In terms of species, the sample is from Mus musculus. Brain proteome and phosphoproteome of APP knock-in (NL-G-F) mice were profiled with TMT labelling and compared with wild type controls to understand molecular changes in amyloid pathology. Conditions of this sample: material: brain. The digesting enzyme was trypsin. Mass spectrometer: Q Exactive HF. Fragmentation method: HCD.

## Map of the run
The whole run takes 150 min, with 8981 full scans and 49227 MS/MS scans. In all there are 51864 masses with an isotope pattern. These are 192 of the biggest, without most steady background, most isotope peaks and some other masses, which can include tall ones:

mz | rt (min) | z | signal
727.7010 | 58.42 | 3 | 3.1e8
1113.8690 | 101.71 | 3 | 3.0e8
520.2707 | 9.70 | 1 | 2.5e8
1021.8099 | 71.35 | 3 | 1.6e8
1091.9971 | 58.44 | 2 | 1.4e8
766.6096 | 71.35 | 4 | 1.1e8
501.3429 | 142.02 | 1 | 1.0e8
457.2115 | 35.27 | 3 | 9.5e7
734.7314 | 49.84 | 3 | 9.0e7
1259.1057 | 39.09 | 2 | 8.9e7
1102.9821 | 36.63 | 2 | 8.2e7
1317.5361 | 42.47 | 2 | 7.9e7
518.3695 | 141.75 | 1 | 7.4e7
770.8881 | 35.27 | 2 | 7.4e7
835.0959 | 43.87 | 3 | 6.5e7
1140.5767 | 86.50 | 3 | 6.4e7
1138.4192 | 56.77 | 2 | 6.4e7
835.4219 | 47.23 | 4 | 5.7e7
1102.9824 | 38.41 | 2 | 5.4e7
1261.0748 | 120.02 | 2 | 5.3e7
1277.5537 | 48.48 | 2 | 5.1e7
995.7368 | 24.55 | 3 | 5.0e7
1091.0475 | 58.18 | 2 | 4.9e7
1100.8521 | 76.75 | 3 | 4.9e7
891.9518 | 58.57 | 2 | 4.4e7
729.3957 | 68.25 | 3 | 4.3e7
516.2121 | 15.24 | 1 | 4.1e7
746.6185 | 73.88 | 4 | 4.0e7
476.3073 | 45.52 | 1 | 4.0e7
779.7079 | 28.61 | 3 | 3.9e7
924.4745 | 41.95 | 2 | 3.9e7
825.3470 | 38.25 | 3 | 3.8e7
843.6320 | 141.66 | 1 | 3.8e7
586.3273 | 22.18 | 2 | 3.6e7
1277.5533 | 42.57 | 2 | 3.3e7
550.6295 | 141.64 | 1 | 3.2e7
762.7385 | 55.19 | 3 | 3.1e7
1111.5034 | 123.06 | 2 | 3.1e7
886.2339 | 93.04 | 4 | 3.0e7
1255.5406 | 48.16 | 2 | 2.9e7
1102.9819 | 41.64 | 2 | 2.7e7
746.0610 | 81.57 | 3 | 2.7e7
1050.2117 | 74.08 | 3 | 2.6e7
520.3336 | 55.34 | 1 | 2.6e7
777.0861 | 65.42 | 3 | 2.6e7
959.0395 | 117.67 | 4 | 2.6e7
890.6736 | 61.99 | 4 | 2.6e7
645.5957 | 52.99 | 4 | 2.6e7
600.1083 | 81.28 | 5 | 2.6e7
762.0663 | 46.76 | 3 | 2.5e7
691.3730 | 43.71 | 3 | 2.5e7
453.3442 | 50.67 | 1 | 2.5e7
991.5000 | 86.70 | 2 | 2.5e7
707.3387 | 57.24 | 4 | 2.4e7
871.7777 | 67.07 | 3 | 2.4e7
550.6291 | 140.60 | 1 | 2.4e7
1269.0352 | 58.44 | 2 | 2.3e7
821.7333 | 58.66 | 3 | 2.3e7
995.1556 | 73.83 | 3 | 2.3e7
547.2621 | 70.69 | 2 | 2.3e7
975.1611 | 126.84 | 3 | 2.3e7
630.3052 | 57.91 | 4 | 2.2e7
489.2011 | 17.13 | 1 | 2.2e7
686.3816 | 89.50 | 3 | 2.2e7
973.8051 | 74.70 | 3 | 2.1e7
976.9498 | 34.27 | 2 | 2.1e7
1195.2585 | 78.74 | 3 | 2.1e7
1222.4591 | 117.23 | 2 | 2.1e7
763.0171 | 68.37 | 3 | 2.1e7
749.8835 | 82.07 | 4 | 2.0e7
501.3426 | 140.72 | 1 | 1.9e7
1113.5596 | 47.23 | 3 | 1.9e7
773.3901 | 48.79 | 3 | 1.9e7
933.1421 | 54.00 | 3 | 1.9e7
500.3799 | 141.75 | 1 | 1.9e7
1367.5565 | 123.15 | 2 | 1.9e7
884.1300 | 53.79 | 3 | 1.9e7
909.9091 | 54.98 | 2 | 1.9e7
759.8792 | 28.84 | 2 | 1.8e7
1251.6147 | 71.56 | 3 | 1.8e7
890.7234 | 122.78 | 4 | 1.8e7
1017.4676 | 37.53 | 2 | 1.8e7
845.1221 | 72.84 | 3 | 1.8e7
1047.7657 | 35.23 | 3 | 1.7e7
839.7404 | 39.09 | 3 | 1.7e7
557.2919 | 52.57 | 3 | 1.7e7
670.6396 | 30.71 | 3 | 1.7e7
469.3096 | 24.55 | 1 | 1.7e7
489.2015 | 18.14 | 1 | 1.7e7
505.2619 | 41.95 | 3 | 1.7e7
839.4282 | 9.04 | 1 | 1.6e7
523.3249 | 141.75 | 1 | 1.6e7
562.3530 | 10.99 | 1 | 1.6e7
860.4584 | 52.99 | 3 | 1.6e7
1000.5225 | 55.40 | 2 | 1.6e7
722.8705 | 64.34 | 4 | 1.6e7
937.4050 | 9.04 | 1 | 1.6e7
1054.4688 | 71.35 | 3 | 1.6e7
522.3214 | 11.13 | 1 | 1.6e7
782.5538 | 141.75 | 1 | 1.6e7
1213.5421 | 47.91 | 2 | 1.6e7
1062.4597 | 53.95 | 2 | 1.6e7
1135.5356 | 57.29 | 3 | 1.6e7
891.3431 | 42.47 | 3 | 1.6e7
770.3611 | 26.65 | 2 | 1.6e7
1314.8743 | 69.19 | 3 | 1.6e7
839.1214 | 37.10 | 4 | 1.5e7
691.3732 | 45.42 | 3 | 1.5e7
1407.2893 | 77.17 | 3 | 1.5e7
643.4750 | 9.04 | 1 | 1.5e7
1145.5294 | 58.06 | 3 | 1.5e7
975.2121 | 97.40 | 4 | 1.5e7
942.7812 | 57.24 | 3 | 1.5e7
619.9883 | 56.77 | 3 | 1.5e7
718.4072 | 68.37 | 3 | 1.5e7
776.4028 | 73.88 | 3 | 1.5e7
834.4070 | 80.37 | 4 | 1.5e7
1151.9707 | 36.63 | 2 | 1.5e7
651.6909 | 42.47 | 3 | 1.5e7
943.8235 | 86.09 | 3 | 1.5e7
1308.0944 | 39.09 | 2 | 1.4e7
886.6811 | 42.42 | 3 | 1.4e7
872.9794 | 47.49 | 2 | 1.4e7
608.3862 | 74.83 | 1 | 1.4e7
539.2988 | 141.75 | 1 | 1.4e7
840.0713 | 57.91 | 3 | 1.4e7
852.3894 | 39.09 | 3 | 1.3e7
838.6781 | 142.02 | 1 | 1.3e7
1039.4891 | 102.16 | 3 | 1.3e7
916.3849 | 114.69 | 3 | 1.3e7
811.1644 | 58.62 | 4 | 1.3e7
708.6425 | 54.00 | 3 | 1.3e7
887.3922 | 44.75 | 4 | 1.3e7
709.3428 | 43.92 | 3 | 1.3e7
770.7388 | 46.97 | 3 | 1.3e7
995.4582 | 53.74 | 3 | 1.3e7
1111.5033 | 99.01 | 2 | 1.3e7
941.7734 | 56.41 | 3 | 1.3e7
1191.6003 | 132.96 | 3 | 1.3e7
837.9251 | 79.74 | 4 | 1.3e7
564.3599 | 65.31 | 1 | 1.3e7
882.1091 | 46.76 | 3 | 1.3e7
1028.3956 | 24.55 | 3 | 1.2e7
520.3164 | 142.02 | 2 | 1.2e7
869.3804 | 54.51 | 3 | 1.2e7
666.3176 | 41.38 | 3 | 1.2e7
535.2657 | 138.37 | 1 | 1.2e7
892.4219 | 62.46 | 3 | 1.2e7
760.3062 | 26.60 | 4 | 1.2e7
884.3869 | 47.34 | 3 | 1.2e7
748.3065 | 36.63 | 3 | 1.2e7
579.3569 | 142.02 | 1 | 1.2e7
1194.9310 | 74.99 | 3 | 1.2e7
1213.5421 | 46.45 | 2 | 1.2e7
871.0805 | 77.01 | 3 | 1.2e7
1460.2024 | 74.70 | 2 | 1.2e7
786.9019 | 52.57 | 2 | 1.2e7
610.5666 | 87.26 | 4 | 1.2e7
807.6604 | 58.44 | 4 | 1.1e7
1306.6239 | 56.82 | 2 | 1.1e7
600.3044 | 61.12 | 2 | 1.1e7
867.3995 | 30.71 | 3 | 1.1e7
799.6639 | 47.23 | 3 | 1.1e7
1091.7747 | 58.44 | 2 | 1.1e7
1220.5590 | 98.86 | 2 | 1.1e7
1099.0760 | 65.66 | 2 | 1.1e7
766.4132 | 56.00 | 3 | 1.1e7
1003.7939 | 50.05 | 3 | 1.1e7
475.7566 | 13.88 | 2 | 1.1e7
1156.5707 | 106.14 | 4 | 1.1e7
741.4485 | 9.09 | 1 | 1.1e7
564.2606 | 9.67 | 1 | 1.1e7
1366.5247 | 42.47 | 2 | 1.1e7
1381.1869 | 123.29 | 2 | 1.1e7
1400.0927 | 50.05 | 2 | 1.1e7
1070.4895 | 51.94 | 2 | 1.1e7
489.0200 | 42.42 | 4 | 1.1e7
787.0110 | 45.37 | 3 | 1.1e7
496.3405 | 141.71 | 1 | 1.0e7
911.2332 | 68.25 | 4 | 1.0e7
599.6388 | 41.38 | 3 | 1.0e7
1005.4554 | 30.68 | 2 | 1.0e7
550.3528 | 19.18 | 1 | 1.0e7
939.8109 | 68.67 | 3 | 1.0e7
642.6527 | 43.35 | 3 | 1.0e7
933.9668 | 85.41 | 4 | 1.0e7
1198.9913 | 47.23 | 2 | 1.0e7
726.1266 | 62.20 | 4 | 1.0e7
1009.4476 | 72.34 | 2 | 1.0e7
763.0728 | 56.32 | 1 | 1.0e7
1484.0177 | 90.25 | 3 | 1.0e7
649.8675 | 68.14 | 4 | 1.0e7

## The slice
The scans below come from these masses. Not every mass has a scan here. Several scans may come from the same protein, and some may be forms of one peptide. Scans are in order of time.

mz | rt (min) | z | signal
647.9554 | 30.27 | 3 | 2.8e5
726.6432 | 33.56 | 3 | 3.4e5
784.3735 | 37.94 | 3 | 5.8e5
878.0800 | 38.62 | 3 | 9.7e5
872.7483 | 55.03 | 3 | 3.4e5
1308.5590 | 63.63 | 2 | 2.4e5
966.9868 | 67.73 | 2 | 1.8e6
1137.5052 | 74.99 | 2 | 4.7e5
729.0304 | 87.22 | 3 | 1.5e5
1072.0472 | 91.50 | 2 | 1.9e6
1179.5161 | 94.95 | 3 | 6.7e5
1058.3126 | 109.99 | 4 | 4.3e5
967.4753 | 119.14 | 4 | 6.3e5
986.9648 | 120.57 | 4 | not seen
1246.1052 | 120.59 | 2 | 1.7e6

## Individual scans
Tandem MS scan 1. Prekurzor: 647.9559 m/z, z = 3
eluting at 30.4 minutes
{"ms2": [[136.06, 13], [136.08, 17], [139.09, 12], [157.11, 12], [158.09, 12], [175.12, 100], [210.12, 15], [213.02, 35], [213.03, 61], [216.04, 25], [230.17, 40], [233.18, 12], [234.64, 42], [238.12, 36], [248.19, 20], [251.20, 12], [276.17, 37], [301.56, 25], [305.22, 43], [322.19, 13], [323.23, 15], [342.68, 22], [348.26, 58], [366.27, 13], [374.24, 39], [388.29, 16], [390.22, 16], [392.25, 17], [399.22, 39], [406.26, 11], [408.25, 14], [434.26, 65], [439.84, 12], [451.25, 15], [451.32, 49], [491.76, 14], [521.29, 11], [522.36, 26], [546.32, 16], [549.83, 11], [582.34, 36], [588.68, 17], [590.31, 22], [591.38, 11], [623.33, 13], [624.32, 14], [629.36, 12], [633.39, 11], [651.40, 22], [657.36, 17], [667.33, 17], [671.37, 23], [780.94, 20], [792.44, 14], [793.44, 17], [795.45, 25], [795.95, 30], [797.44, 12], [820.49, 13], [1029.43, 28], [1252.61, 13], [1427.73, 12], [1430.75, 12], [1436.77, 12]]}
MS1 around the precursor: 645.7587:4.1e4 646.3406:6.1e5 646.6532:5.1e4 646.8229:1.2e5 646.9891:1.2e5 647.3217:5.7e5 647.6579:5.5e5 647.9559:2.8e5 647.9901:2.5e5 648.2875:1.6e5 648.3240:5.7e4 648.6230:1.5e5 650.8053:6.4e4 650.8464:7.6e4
Candidate: [+304.2071]-ESS[+79.9663]VY[+79.9663]DISEHRR
Conf.: 0.95
Peak labels:
- y1, 175.12
- y3(2+), 234.64
- y5(2+), 342.68
- y6, 797.44
- y6(2+), 399.22
- b1, 434.26
- b2, 521.29
- y1-H2O, 157.11
- y1-NH3, 158.09
- y3-NH3, 451.25
- y5-NH3, 667.33
- y6-H2O(2+), 390.22
- b3-H3PO4, 590.31
- a1, 406.26
- Imm-Y, 136.08
- Imm-Y(ph), 216.04
- whole tag, 305.22

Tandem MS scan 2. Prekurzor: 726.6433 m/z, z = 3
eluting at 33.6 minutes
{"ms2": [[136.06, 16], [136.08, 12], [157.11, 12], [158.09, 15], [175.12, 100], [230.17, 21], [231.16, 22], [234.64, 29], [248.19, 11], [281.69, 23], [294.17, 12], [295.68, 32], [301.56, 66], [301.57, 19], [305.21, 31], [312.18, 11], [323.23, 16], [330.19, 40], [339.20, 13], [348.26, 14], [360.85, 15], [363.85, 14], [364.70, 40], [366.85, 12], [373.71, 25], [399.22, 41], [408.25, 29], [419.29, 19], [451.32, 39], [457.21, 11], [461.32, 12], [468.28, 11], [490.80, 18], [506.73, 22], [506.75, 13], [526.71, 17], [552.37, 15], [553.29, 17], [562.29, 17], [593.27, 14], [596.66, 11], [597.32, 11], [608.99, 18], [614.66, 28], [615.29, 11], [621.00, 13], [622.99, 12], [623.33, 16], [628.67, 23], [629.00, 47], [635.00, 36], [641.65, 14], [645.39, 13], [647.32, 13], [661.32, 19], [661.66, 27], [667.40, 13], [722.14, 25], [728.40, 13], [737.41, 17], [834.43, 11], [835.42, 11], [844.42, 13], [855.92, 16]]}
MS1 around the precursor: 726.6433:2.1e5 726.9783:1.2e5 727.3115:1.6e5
Candidate: [+304.2071]-RES[+79.9663]S[+79.9663]VY[+79.9663]DISEHRR
Conf.: 0.40
Next best: [+304.2071]-RES[+79.9663]SVY[+79.9663]DIS[+79.9663]EHRR, probability 0.35; [+304.2071]-RESS[+79.9663]VY[+79.9663]DIS[+79.9663]EHRR, probability 0.20
Peak labels (best match):
- y1, 175.12
- y3, 468.28
- y3(2+), 234.64
- y4, 597.32
- y6(2+), 399.22
- b1, 461.32
- b1(2+), 231.16
- b2(2+), 295.68
- y1-H2O, 157.11
- y1-NH3, 158.09
- b3-H3PO4(2+), 330.19
- Imm-Y, 136.08
- whole tag, 305.21

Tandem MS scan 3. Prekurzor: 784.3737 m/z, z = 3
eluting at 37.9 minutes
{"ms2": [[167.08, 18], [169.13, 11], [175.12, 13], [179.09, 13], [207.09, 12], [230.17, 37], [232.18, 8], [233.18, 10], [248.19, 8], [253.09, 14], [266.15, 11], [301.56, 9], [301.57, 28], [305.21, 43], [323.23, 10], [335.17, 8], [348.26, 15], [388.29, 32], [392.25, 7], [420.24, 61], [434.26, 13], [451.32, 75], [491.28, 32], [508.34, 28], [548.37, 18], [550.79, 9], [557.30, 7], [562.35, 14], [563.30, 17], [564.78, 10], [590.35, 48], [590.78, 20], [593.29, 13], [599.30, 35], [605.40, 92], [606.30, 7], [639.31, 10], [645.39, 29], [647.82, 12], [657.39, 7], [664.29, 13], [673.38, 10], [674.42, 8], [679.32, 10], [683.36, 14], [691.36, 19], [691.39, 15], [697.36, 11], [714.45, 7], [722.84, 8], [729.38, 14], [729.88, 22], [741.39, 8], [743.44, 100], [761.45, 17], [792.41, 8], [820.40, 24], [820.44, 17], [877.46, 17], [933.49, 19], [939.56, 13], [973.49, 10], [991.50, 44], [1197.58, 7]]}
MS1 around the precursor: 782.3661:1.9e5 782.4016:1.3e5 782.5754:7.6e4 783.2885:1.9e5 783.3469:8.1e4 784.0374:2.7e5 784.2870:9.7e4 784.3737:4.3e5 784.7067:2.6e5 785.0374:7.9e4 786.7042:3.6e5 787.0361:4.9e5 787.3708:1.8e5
Candidate: [+304.2071]-DAVTEGNHS[+79.9663]PVSS[+79.9663]PGK[+304.2071] via the M+1 peak
Conf.: 0.95
Next best: [+304.2071]-DAVTEGNHS[+79.9663]PVS[+79.9663]SPGK[+304.2071] via the M+1 peak, probability 0.05
Peak labels (best match):
- y1, 451.32
- y2, 508.34
- y3, 605.40
- b1, 420.24
- b2, 491.28
- b3, 590.35
- b4, 691.39
- b5, 820.44
- b6, 877.46
- b7, 991.50
- b8(2+), 564.78
- y4-H3PO4, 674.42
- y5-H3PO4, 761.45
- b4-H2O, 673.38
- b7-H2O, 973.49
- b9-H3PO4, 1197.58
- b9-H3PO4(2+), 599.30
- b10-H3PO4(2+), 647.82
- b11-H3PO4(2+), 697.36
- a1, 392.25
- a3, 562.35
- whole tag, 305.21

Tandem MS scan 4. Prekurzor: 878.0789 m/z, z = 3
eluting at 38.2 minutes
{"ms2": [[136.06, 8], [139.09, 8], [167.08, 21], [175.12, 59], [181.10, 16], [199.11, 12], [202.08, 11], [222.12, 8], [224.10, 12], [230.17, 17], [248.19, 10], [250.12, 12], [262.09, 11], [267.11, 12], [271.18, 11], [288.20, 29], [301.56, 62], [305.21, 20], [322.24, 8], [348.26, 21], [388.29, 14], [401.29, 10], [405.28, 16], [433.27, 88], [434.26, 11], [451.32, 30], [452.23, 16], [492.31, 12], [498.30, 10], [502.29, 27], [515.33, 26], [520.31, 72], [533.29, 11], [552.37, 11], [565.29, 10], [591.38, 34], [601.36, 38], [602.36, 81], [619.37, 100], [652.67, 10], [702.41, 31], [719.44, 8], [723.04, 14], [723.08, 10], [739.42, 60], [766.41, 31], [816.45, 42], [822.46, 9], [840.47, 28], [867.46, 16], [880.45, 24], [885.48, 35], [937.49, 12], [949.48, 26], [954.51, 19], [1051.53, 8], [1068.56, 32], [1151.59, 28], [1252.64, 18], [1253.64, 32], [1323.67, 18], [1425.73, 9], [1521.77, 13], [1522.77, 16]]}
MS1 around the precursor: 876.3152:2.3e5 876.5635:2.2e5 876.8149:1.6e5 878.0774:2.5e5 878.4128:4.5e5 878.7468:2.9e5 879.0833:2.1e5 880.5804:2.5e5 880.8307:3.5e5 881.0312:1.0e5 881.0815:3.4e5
Candidate: [+304.2071]-QSVM[+15.9949]NS[+79.9663]PTATM[+15.9949]NNTHSNILR
Conf.: 0.95
Peak labels:
- y1, 175.12
- y2, 288.20
- y3, 401.29
- y4, 515.33
- y5, 602.36
- y6, 739.42
- y7, 840.47
- y8, 954.51
- y9, 1068.56
- b1, 433.27
- b2, 520.31
- b3, 619.37
- b4, 766.41
- b5, 880.45
- y2-NH3, 271.18
- y4-NH3, 498.30
- y7-H2O, 822.46
- y8-NH3, 937.49
- y9-NH3, 1051.53
- y10-CH4SO, 1151.59
- y11-CH4SO, 1252.64
- y12-CH4SO, 1323.67
- y14-CH4SO, 1521.77
- b2-H2O, 502.29
- b3-H2O, 601.36
- b4-CH4SO, 702.41
- b5-CH4SO, 816.45
- b6-H3PO4, 949.48
- a1, 405.28
- a2, 492.31
- a3, 591.38
- int. PT-H2O, 181.10
- int. PT, 199.11
- int. SN, 202.08
- int. M[+15.9949]N, 262.09
- int. HSNI, 452.23
- whole tag, 305.21
- y14-CH4SO isotope, 1522.77

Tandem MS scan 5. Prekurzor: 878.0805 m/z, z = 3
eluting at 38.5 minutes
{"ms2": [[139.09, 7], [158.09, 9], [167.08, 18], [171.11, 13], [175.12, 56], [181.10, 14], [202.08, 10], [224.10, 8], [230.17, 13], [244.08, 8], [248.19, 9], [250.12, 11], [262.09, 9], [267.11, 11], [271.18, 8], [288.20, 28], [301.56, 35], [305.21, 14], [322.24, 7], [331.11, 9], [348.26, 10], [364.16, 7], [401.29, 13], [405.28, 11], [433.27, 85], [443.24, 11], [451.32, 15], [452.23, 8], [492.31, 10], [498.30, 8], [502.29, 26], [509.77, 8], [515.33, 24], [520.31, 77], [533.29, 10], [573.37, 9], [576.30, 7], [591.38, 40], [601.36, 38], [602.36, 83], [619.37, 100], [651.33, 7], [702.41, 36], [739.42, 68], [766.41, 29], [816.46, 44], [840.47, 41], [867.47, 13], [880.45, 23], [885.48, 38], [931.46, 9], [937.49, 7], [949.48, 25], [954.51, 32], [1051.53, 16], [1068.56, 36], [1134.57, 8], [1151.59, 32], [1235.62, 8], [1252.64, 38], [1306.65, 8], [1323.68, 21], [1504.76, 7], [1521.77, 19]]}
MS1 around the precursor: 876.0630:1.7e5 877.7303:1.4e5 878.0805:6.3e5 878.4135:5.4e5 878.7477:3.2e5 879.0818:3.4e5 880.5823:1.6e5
Same precursor as scan 4 and at about the same time. Recurring here: that scan's y2, y3, y4, y5, y6, y7, y8 and y9.
Candidate: [+304.2071]-QSVM[+15.9949]NS[+79.9663]PTATM[+15.9949]NNTHSNILR
Conf.: 0.95
Peak labels:
- y1, 175.12
- y2, 288.20
- y3, 401.29
- y4, 515.33
- y5, 602.36
- y6, 739.42
- y7, 840.47
- y8, 954.51
- y9, 1068.56
- b1, 433.27
- b2, 520.31
- b3, 619.37
- b4, 766.41
- b5, 880.45
- y1-NH3, 158.09
- y2-NH3, 271.18
- y4-NH3, 498.30
- y8-NH3, 937.49
- y9-NH3, 1051.53
- y10-CH4SO, 1151.59
- y11-CH4SO, 1252.64
- y12-CH4SO, 1323.68
- y14-CH4SO, 1521.77
- b2-H2O, 502.29
- b3-H2O, 601.36
- b4-CH4SO, 702.41
- b5-CH4SO, 816.46
- b6-H3PO4, 949.48
- a1, 405.28
- a2, 492.31
- a3, 591.38
- int. SN, 202.08
- int. M[+15.9949]N, 262.09
- int. HSNI, 452.23
- whole tag, 305.21

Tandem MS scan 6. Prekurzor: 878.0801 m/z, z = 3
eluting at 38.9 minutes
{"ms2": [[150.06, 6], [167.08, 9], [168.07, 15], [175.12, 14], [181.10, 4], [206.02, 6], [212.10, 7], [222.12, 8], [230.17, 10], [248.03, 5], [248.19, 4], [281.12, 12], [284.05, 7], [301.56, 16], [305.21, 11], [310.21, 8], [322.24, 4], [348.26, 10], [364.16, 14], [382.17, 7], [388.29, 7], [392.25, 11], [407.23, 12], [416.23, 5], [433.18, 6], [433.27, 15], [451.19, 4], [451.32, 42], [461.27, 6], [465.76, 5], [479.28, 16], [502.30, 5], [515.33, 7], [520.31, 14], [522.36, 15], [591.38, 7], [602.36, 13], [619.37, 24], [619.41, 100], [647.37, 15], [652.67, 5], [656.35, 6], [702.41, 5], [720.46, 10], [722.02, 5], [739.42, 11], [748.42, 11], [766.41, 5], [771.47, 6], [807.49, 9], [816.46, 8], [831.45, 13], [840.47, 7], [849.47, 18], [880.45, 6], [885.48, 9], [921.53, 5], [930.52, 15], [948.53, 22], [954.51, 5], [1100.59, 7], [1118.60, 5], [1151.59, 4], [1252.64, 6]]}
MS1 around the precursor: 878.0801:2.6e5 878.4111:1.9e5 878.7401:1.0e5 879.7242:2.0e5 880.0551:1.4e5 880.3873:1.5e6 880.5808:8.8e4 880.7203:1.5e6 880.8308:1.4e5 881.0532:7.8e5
The same precursor as scan 5 and at about the same time. Shared peaks include that scan's b4, b5, y1, y4, y5, y6, y7 and y8.
Candidate: [+304.2071]-QSVM[+15.9949]NS[+79.9663]PTATM[+15.9949]NNTHSNILR
Conf.: 0.85
Next best: [+304.2071]-QSVM[+15.9949]NSPTAT[+79.9663]M[+15.9949]NNTHSNILR, probability 0.05; [+304.2071]-QSVM[+15.9949]NSPT[+79.9663]ATM[+15.9949]NNTHSNILR, probability 0.05
Peak labels (best match):
- y1, 175.12
- y4, 515.33
- y5, 602.36
- y6, 739.42
- y7, 840.47
- y8, 954.51
- b1, 433.27
- b2, 520.31
- b3, 619.37
- b4, 766.41
- b5, 880.45
- y10-CH4SO, 1151.59
- y11-CH4SO, 1252.64
- b2-H2O, 502.30
- b4-CH4SO, 702.41
- b5-CH4SO, 816.46
- a3, 591.38
- whole tag, 305.21

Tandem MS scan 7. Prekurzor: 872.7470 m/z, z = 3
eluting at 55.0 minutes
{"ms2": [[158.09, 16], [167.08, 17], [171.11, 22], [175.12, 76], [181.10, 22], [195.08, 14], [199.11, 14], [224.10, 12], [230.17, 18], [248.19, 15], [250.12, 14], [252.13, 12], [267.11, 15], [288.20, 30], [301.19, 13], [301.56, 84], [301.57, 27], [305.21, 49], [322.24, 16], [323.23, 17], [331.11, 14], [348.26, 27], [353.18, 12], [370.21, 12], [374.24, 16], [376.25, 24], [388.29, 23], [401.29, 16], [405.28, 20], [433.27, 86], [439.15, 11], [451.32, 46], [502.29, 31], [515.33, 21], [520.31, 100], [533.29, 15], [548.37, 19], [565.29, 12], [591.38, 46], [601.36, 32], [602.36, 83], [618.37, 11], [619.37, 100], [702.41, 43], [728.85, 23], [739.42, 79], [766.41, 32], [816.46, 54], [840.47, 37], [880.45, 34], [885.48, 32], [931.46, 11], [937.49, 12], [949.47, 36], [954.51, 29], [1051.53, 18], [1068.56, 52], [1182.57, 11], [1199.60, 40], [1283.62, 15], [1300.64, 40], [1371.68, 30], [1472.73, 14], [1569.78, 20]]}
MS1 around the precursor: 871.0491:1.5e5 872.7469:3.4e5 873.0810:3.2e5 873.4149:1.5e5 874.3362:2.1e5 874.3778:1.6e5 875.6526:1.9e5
Compared with scan 4, the neutral mass is about 16.00 Da lighter. Shared peaks include scan 4's y2, y3, y4, y5, y6, y7, y8 and y9.
Candidate: [+304.2071]-QSVM[+15.9949]NS[+79.9663]PTATMNNTHSNILR
Conf.: 0.99
Peak labels:
- y1, 175.12
- y2, 288.20
- y3, 401.29
- y4, 515.33
- y5, 602.36
- y6, 739.42
- y6(2+), 370.21
- y7, 840.47
- y8, 954.51
- y9, 1068.56
- y10, 1199.60
- y11, 1300.64
- y12, 1371.68
- y13, 1472.73
- y14, 1569.78
- b1, 433.27
- b2, 520.31
- b3, 619.37
- b4, 766.41
- b5, 880.45
- y1-NH3, 158.09
- y8-NH3, 937.49
- y9-NH3, 1051.53
- y10-NH3, 1182.57
- y11-NH3, 1283.62
- b2-H2O, 502.29
- b3-H2O, 601.36
- b4-CH4SO, 702.41
- b5-CH4SO, 816.46
- b6-H3PO4, 949.47
- a1, 405.28
- a3, 591.38
- int. PT-CO, 171.11
- int. PT-H2O, 181.10
- int. PT, 199.11
- whole tag, 305.21

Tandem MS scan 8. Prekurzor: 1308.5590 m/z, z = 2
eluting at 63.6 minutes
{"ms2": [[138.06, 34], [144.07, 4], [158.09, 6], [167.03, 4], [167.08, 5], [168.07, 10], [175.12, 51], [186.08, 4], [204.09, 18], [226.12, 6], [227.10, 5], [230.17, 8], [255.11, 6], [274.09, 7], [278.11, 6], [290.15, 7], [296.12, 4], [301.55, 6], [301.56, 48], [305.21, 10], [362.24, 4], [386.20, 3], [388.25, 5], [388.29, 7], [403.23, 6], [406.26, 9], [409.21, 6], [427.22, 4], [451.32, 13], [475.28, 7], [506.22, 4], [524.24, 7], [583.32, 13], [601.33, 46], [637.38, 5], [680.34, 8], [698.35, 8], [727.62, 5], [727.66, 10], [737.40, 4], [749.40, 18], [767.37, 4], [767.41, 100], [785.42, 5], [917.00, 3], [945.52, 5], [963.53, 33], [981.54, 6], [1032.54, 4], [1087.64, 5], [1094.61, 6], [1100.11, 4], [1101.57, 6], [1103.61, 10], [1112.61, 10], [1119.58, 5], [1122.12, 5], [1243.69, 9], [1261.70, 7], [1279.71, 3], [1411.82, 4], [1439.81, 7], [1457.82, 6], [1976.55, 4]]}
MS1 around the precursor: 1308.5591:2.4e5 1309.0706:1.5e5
Candidate: none found

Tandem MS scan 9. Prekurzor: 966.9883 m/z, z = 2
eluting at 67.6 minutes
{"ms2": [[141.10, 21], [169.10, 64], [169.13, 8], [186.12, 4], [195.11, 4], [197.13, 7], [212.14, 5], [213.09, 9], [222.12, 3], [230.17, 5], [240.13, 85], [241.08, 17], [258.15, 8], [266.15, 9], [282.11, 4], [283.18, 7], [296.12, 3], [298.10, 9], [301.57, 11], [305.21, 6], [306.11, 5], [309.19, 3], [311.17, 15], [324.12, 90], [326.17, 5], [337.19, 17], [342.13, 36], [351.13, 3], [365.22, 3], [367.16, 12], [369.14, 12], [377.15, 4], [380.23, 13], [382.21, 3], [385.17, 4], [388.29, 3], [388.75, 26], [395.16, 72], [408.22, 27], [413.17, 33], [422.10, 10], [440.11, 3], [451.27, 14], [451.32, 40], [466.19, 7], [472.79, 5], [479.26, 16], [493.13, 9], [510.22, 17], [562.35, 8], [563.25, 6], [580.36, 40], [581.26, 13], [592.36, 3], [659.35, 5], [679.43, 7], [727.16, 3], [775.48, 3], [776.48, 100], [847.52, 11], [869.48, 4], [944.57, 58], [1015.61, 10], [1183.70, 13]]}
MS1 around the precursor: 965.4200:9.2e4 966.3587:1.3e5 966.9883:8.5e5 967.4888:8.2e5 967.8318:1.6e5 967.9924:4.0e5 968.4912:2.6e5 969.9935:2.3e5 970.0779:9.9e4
Candidate: [+42.0106]-S[+79.9663]ETAPAAPAAPAPVEK[+304.2071]
Conf.: 0.90
Next best: [+42.0106]-SET[+79.9663]APAAPAAPAPVEK[+304.2071], probability 0.05
Peak labels (best match):
- y1, 451.32
- y2, 580.36
- y3, 679.43
- y4, 776.48
- y5, 847.52
- y6, 944.57
- y7, 1015.61
- y9, 1183.70
- y9(2+), 592.36
- b3, 440.11
- y2-H2O, 562.35
- b2-H3PO4, 241.08
- b3-H3PO4, 342.13
- b3-H2O, 422.10
- b4-H3PO4, 413.17
- b4-H2O, 493.13
- b5-H3PO4, 510.22
- b6-H3PO4, 581.26
- int. APA, 240.13
- int. PAP, 266.15
- int. APAA, 311.17
- int. PVE, 326.17
- int. PAAP, 337.19
- int. PAPV, 365.22
- int. PAAPA, 408.22
- int. PAAPAA, 479.26
- whole tag, 305.21

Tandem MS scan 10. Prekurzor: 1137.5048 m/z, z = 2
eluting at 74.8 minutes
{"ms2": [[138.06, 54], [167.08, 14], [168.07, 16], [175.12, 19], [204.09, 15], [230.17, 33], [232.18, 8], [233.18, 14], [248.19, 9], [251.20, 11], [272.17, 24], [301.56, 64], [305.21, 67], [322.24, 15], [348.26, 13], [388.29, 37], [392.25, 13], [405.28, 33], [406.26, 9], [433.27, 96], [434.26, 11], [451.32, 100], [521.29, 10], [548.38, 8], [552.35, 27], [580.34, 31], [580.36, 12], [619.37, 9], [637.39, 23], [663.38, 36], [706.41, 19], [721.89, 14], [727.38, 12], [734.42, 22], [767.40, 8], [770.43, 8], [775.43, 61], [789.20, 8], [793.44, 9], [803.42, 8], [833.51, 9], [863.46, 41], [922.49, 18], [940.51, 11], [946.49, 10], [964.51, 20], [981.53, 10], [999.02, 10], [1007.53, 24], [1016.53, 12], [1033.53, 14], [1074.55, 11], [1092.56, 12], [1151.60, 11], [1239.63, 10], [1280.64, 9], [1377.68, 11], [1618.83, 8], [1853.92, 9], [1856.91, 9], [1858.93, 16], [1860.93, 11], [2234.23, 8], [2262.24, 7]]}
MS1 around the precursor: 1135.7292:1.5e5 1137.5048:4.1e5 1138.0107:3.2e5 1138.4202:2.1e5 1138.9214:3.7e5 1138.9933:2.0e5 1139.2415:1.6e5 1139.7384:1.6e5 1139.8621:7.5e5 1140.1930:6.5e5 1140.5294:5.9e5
Candidate: [+304.2071]-QFM[+15.9949]AET[+79.9663]QFSS[+79.9663]GEK[+304.2071]
Conf.: 0.90
Next best: [+304.2071]-QFM[+15.9949]AET[+79.9663]QFS[+79.9663]SGEK[+304.2071], probability 0.05
Peak labels (best match):
- y1, 451.32
- y2, 580.36
- y3, 637.39
- b1, 433.27
- b2, 580.34
- b3, 727.38
- y3-H2O, 619.37
- y4-H3PO4, 706.41
- y5-H3PO4, 793.44
- y6-H3PO4, 940.51
- b3-CH4SO, 663.38
- b4-CH4SO, 734.42
- b5-CH4SO, 863.46
- a1, 405.28
- a2, 552.35
- whole tag, 305.21

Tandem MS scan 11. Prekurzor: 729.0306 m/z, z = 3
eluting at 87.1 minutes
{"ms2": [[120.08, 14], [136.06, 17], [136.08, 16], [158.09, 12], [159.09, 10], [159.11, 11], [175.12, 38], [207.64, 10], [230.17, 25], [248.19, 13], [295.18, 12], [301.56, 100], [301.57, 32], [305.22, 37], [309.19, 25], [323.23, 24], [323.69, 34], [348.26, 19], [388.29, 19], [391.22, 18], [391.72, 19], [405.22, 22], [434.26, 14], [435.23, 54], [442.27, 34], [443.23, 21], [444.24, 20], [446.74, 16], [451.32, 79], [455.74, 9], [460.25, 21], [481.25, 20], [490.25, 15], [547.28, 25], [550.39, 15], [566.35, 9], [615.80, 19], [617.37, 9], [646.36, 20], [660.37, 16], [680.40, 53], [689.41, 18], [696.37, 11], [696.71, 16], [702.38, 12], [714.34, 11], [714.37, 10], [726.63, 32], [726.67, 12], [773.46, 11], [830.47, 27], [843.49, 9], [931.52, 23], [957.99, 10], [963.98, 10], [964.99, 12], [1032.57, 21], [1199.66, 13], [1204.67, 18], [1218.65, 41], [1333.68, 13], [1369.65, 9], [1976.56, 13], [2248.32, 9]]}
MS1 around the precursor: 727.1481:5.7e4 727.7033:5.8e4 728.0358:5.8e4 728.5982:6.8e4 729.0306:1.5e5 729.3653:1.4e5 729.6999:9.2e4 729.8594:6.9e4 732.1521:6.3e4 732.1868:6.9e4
Candidate: [+304.2071]-RSS[+79.9663]HDWTTGLLSPSTR
Conf.: 0.50
Next best: [+304.2071]-RS[+79.9663]SHDWTTGLLSPSTR, probability 0.45
Peak labels (best match):
- y1, 175.12
- y4, 460.25
- y5, 547.28
- y6, 660.37
- y7, 773.46
- y8, 830.47
- y9, 931.52
- y10, 1032.57
- y11, 1218.65
- y12, 1333.68
- y1-NH3, 158.09
- y4-NH3, 443.23
- b3-H3PO4, 617.37
- b3-H3PO4(2+), 309.19
- b5-H3PO4(2+), 435.23
- b10-H3PO4(2+), 714.37
- parent-H3PO4(3+), 696.37
- Imm-W, 159.09
- whole tag, 305.22
- parent-H3PO4(3+) isotope, 696.71

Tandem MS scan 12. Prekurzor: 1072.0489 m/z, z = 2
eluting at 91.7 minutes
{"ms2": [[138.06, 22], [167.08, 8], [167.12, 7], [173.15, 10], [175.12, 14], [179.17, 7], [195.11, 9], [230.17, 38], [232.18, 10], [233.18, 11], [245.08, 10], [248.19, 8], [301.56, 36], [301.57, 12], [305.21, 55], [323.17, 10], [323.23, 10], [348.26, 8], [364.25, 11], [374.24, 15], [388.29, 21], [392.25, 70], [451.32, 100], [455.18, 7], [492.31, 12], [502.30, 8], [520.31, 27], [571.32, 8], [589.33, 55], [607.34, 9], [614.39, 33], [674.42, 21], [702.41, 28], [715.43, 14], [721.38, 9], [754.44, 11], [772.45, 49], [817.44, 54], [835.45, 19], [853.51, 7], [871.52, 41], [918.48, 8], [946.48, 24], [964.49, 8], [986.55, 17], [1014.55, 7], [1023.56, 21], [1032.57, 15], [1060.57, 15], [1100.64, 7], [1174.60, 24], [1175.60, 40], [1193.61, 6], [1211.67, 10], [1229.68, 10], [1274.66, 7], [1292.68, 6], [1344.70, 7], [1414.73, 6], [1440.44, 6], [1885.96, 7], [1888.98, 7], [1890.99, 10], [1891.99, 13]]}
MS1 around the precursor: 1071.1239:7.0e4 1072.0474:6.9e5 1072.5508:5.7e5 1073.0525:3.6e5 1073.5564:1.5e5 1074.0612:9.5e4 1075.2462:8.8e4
Candidate: [+304.2071]-SQS[+79.9663]IDEIDVGTYK[+304.2071]
Conf.: 0.99
Peak labels:
- y1, 451.32
- y2, 614.39
- y3, 715.43
- y4, 772.45
- y5, 871.52
- y6, 986.55
- b1, 392.25
- b2, 520.31
- y4-H2O, 754.44
- y5-H2O, 853.51
- b2-H2O, 502.30
- b3-H3PO4, 589.33
- b4-H3PO4, 702.41
- b5-H3PO4, 817.44
- b6-H3PO4, 946.48
- b8-H3PO4, 1174.60
- a1, 364.25
- a2, 492.31
- int. DE, 245.08
- whole tag, 305.21

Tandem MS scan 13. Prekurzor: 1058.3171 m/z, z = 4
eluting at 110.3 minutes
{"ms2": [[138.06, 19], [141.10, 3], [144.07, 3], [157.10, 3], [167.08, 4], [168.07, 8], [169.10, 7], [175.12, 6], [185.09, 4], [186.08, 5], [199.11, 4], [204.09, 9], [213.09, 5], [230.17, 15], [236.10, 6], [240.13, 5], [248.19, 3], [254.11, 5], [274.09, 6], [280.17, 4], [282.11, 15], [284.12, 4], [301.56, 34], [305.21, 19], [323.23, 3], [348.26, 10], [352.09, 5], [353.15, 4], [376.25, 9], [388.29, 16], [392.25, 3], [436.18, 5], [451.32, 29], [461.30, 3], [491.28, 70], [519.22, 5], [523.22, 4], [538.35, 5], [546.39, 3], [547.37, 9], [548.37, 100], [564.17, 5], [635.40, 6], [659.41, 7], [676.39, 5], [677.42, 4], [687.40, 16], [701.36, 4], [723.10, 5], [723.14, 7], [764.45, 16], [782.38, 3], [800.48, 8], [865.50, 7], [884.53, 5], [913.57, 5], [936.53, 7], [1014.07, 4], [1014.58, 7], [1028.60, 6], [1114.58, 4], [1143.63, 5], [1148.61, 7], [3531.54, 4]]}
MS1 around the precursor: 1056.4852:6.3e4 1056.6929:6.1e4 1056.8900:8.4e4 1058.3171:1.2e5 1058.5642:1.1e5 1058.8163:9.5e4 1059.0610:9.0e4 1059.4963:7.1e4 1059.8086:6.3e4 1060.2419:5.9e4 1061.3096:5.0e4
Candidate: [+304.2071]-ADPVLLN[+0.9840]NHS[+79.9663]NLK[+304.2071]PAPTVPAAPSSPDATSEPK[+304.2071] via the M+1 peak
Conf.: 0.65
Next best: [+304.2071]-ADPVLLNNHSNLK[+304.2071]PAPTVPAAPSS[+79.9663]PDATSEPK[+304.2071] via the M+2 peak, probability 0.15; anything else, probability 0.20
Peak labels (best match):
- y1, 451.32
- y2, 548.37
- y3, 677.42
- y4, 764.45
- y5, 865.50
- y6, 936.53
- y8, 1148.61
- b1, 376.25
- b2, 491.28
- b4, 687.40
- b5, 800.48
- b6, 913.57
- b7, 1028.60
- y3-H2O, 659.41
- y11-H2O(2+), 701.36
- a1, 348.26
- int. PA-CO, 141.10
- int. PS-CO, 157.10
- int. PS-H2O, 167.08
- int. PA, 169.10
- int. PS, 185.09
- int. PT, 199.11
- int. DP, 213.09
- int. PAA, 240.13
- int. PDA, 284.12
- int. LK[+304.2071], 546.39
- whole tag, 305.21

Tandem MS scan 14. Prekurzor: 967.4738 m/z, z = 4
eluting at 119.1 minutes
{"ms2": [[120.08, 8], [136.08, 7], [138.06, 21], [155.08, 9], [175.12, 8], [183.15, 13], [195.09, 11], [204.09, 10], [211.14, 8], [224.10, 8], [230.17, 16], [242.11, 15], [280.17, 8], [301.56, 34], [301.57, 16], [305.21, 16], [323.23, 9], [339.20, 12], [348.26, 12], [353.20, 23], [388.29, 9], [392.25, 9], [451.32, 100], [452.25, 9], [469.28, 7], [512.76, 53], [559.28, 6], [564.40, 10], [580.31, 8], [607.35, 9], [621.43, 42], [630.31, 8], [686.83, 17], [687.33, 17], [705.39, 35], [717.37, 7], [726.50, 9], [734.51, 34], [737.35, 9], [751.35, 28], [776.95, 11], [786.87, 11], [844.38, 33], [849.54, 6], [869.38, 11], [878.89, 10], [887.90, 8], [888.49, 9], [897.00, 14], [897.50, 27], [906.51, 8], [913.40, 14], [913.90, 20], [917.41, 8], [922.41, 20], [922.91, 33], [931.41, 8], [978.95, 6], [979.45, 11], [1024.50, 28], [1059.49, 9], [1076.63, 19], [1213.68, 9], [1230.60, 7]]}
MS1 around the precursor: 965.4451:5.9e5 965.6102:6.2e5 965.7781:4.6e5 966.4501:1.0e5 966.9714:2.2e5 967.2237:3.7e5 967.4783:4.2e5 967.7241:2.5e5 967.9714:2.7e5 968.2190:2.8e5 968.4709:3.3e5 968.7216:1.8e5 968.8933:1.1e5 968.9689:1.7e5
Candidate: [+304.2071]-REDGFDFSNEADSSIPGSPIQHGS[+79.9663]TDLGIK[+304.2071] via the M+2 peak
Conf.: 0.60
Next best: [+304.2071]-REDGFDFSNEADSSIPGSPIQHGST[+79.9663]DLGIK[+304.2071] via the M+2 peak, probability 0.35
Peak labels (best match):
- y1, 451.32
- y2, 564.40
- y3, 621.43
- y4, 734.51
- y5, 849.54
- b3, 705.39
- b3(2+), 353.20
- b6, 1024.50
- b6(2+), 512.76
- b9(2+), 686.83
- b10(2+), 751.35
- b11(2+), 786.87
- b12(2+), 844.38
- b13(2+), 887.90
- b14(2+), 931.41
- y8-H3PO4, 1076.63
- y9-H3PO4, 1213.68
- y9-H3PO4(2+), 607.35
- y15-H3PO4(2+), 897.00
- b13-H2O(2+), 878.89
- b14-H2O(2+), 922.41
- b15-H2O(2+), 978.95
- b15-NH3(2+), 979.45
- int. PG, 155.08
- int. IP-CO, 183.15
- int. HG, 195.09
- int. IP, 211.14
- int. PGS-H2O, 224.10
- int. PGS, 242.11
- int. PIQ, 339.20
- int. PGSPI, 452.25
- int. PGSPIQ, 580.31
- Imm-F, 120.08
- whole tag, 305.21
- b9(2+) isotope, 687.33
- y15-H3PO4(2+) isotope, 897.50
- b14-H2O(2+) isotope, 922.91

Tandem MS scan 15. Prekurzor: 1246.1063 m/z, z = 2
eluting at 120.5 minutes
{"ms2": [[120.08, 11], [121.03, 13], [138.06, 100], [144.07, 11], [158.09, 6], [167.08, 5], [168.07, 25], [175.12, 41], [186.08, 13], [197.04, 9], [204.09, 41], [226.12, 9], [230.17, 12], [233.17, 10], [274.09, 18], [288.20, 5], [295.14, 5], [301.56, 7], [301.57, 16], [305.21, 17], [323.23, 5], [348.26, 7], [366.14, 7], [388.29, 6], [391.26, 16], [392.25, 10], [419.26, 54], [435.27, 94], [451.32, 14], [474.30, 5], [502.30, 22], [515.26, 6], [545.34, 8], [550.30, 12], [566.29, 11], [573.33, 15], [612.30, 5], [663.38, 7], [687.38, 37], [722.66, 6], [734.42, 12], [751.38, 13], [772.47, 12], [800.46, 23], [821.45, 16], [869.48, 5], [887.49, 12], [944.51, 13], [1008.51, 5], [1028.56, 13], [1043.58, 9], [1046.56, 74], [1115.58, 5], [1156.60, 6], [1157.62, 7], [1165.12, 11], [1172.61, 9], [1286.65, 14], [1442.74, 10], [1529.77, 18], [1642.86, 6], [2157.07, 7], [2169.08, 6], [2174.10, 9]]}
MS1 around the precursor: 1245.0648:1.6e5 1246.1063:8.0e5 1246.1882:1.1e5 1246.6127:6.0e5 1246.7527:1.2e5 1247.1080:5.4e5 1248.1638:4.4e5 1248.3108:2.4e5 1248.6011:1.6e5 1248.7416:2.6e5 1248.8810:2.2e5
Candidate: [+304.2071]-NM[+15.9949]ANLSGVNGS[+79.9663]PQSALDFIR
Conf.: 0.99
Peak labels:
- y1, 175.12
- y2, 288.20
- y3, 435.27
- y4, 550.30
- y5, 663.38
- y6, 734.42
- y7, 821.45
- y9, 1046.56
- b1, 419.26
- b2, 566.29
- b4, 751.38
- b7, 1008.51
- y1-NH3, 158.09
- y9-H2O, 1028.56
- y10-H3PO4, 1115.58
- y11-H3PO4, 1172.61
- y12-H3PO4, 1286.65
- y14-H3PO4, 1442.74
- y15-H3PO4, 1529.77
- y16-H3PO4, 1642.86
- b2-CH4SO, 502.30
- b3-CH4SO, 573.33
- b4-CH4SO, 687.38
- b5-CH4SO, 800.46
- b6-CH4SO, 887.49
- b7-CH4SO, 944.51
- b8-CH4SO, 1043.58
- b9-CH4SO, 1157.62
- a1, 391.26
- int. PQ, 226.12
- int. PQSALD, 612.30
- Imm-F, 120.08
- whole tag, 305.21

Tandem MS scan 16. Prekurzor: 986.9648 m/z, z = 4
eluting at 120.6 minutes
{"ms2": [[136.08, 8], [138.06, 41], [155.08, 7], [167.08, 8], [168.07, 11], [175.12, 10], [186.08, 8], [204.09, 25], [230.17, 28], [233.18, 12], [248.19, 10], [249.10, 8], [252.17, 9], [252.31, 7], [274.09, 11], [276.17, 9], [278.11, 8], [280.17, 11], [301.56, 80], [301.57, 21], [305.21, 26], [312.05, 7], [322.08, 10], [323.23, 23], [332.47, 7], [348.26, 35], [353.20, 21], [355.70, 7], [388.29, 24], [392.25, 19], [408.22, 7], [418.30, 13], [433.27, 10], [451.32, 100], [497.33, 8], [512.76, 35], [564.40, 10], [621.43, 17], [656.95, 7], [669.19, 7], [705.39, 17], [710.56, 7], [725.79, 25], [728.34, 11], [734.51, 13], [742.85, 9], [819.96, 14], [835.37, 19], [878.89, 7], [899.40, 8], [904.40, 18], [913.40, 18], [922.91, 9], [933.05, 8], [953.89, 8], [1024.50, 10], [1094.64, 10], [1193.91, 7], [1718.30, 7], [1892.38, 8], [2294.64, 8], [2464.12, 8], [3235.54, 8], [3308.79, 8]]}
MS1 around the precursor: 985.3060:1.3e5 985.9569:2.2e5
Candidate: [+304.2071]-REDGFDFS[+79.9663]NEADSSIPGS[+79.9663]PIQHGSTDLGIK[+304.2071]
Conf.: 0.75
Next best: [+304.2071]-REDGFDFSNEADS[+79.9663]SIPGS[+79.9663]PIQHGSTDLGIK[+304.2071], probability 0.05; anything else, probability 0.20
Peak labels (best match):
- y1, 451.32
- y2, 564.40
- y3, 621.43
- y4, 734.51
- y8, 1094.64
- b3, 705.39
- b3(2+), 353.20
- b6, 1024.50
- b6(2+), 512.76
- y13-H3PO4(2+), 819.96
- b12-H3PO4(2+), 835.37
- b13-H3PO4(2+), 878.89
- int. PGS[+79.9663], 322.08
- whole tag, 305.21

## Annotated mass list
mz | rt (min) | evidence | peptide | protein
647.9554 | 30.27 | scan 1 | [+304.2071]-ESS[+79.9663]VY[+79.9663]DISEHRR | Grin2b
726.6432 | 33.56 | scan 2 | [+304.2071]-RES[+79.9663]S[+79.9663]VY[+79.9663]DISEHRR (site uncertain) | Grin2b
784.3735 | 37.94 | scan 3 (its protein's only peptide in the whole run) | [+304.2071]-DAVTEGNHS[+79.9663]PVSS[+79.9663]PGK[+304.2071] via the M+1 peak (site uncertain) | Sphkap (rests on one peptide)
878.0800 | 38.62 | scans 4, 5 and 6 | [+304.2071]-QSVM[+15.9949]NS[+79.9663]PTATM[+15.9949]NNTHSNILR | Grin2b
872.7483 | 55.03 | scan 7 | [+304.2071]-QSVM[+15.9949]NS[+79.9663]PTATMNNTHSNILR | Grin2b
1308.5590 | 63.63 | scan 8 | no label | -
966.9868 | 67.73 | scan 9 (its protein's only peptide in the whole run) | [+42.0106]-S[+79.9663]ETAPAAPAAPAPVEK[+304.2071] (site uncertain) | H1-3 (rests on one peptide)
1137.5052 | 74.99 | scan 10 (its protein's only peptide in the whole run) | [+304.2071]-QFM[+15.9949]AET[+79.9663]QFSS[+79.9663]GEK[+304.2071] (site uncertain) | Caprin1 (rests on one peptide)
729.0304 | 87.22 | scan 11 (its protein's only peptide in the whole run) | [+304.2071]-RSS[+79.9663]HDWTTGLLSPSTR (site uncertain) | Sphkap (rests on one peptide)
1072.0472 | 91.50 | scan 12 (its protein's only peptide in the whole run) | [+304.2071]-SQS[+79.9663]IDEIDVGTYK[+304.2071] | Lrrc7 (rests on one peptide)
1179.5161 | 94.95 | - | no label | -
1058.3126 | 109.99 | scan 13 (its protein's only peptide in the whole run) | [+304.2071]-ADPVLLN[+0.9840]NHS[+79.9663]NLK[+304.2071]PAPTVPAAPSSPDATSEPK[+304.2071] via the M+1 peak (uncertain) | Cend1, if the peptide is right (rests on one peptide)
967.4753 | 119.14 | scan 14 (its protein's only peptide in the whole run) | [+304.2071]-REDGFDFSNEADSSIPGSPIQHGS[+79.9663]TDLGIK[+304.2071] via the M+2 peak (site uncertain) | Hycc2 (rests on one peptide)
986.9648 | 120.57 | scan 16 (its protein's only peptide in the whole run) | [+304.2071]-REDGFDFS[+79.9663]NEADSSIPGS[+79.9663]PIQHGSTDLGIK[+304.2071] (uncertain) | Hycc2, if the peptide is right (rests on one peptide)
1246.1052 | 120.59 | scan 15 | [+304.2071]-NM[+15.9949]ANLSGVNGS[+79.9663]PQSALDFIR | Grin2b

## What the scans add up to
- Scans 1, 2, 4, 5, 6, 7 and 15: 4 peptides of Glutamate receptor ionotropic, NMDA 2B (Grin2b, Q01097). These scans cover residues 881-900 and 907-939 of its 1482 residues.
- Scans 3 and 11: 2 peptides of A-kinase anchor protein SPHKAP (Sphkap, Q6NSW3). These scans cover residues 1199-1214 and 1361-1376 of its 1687 residues.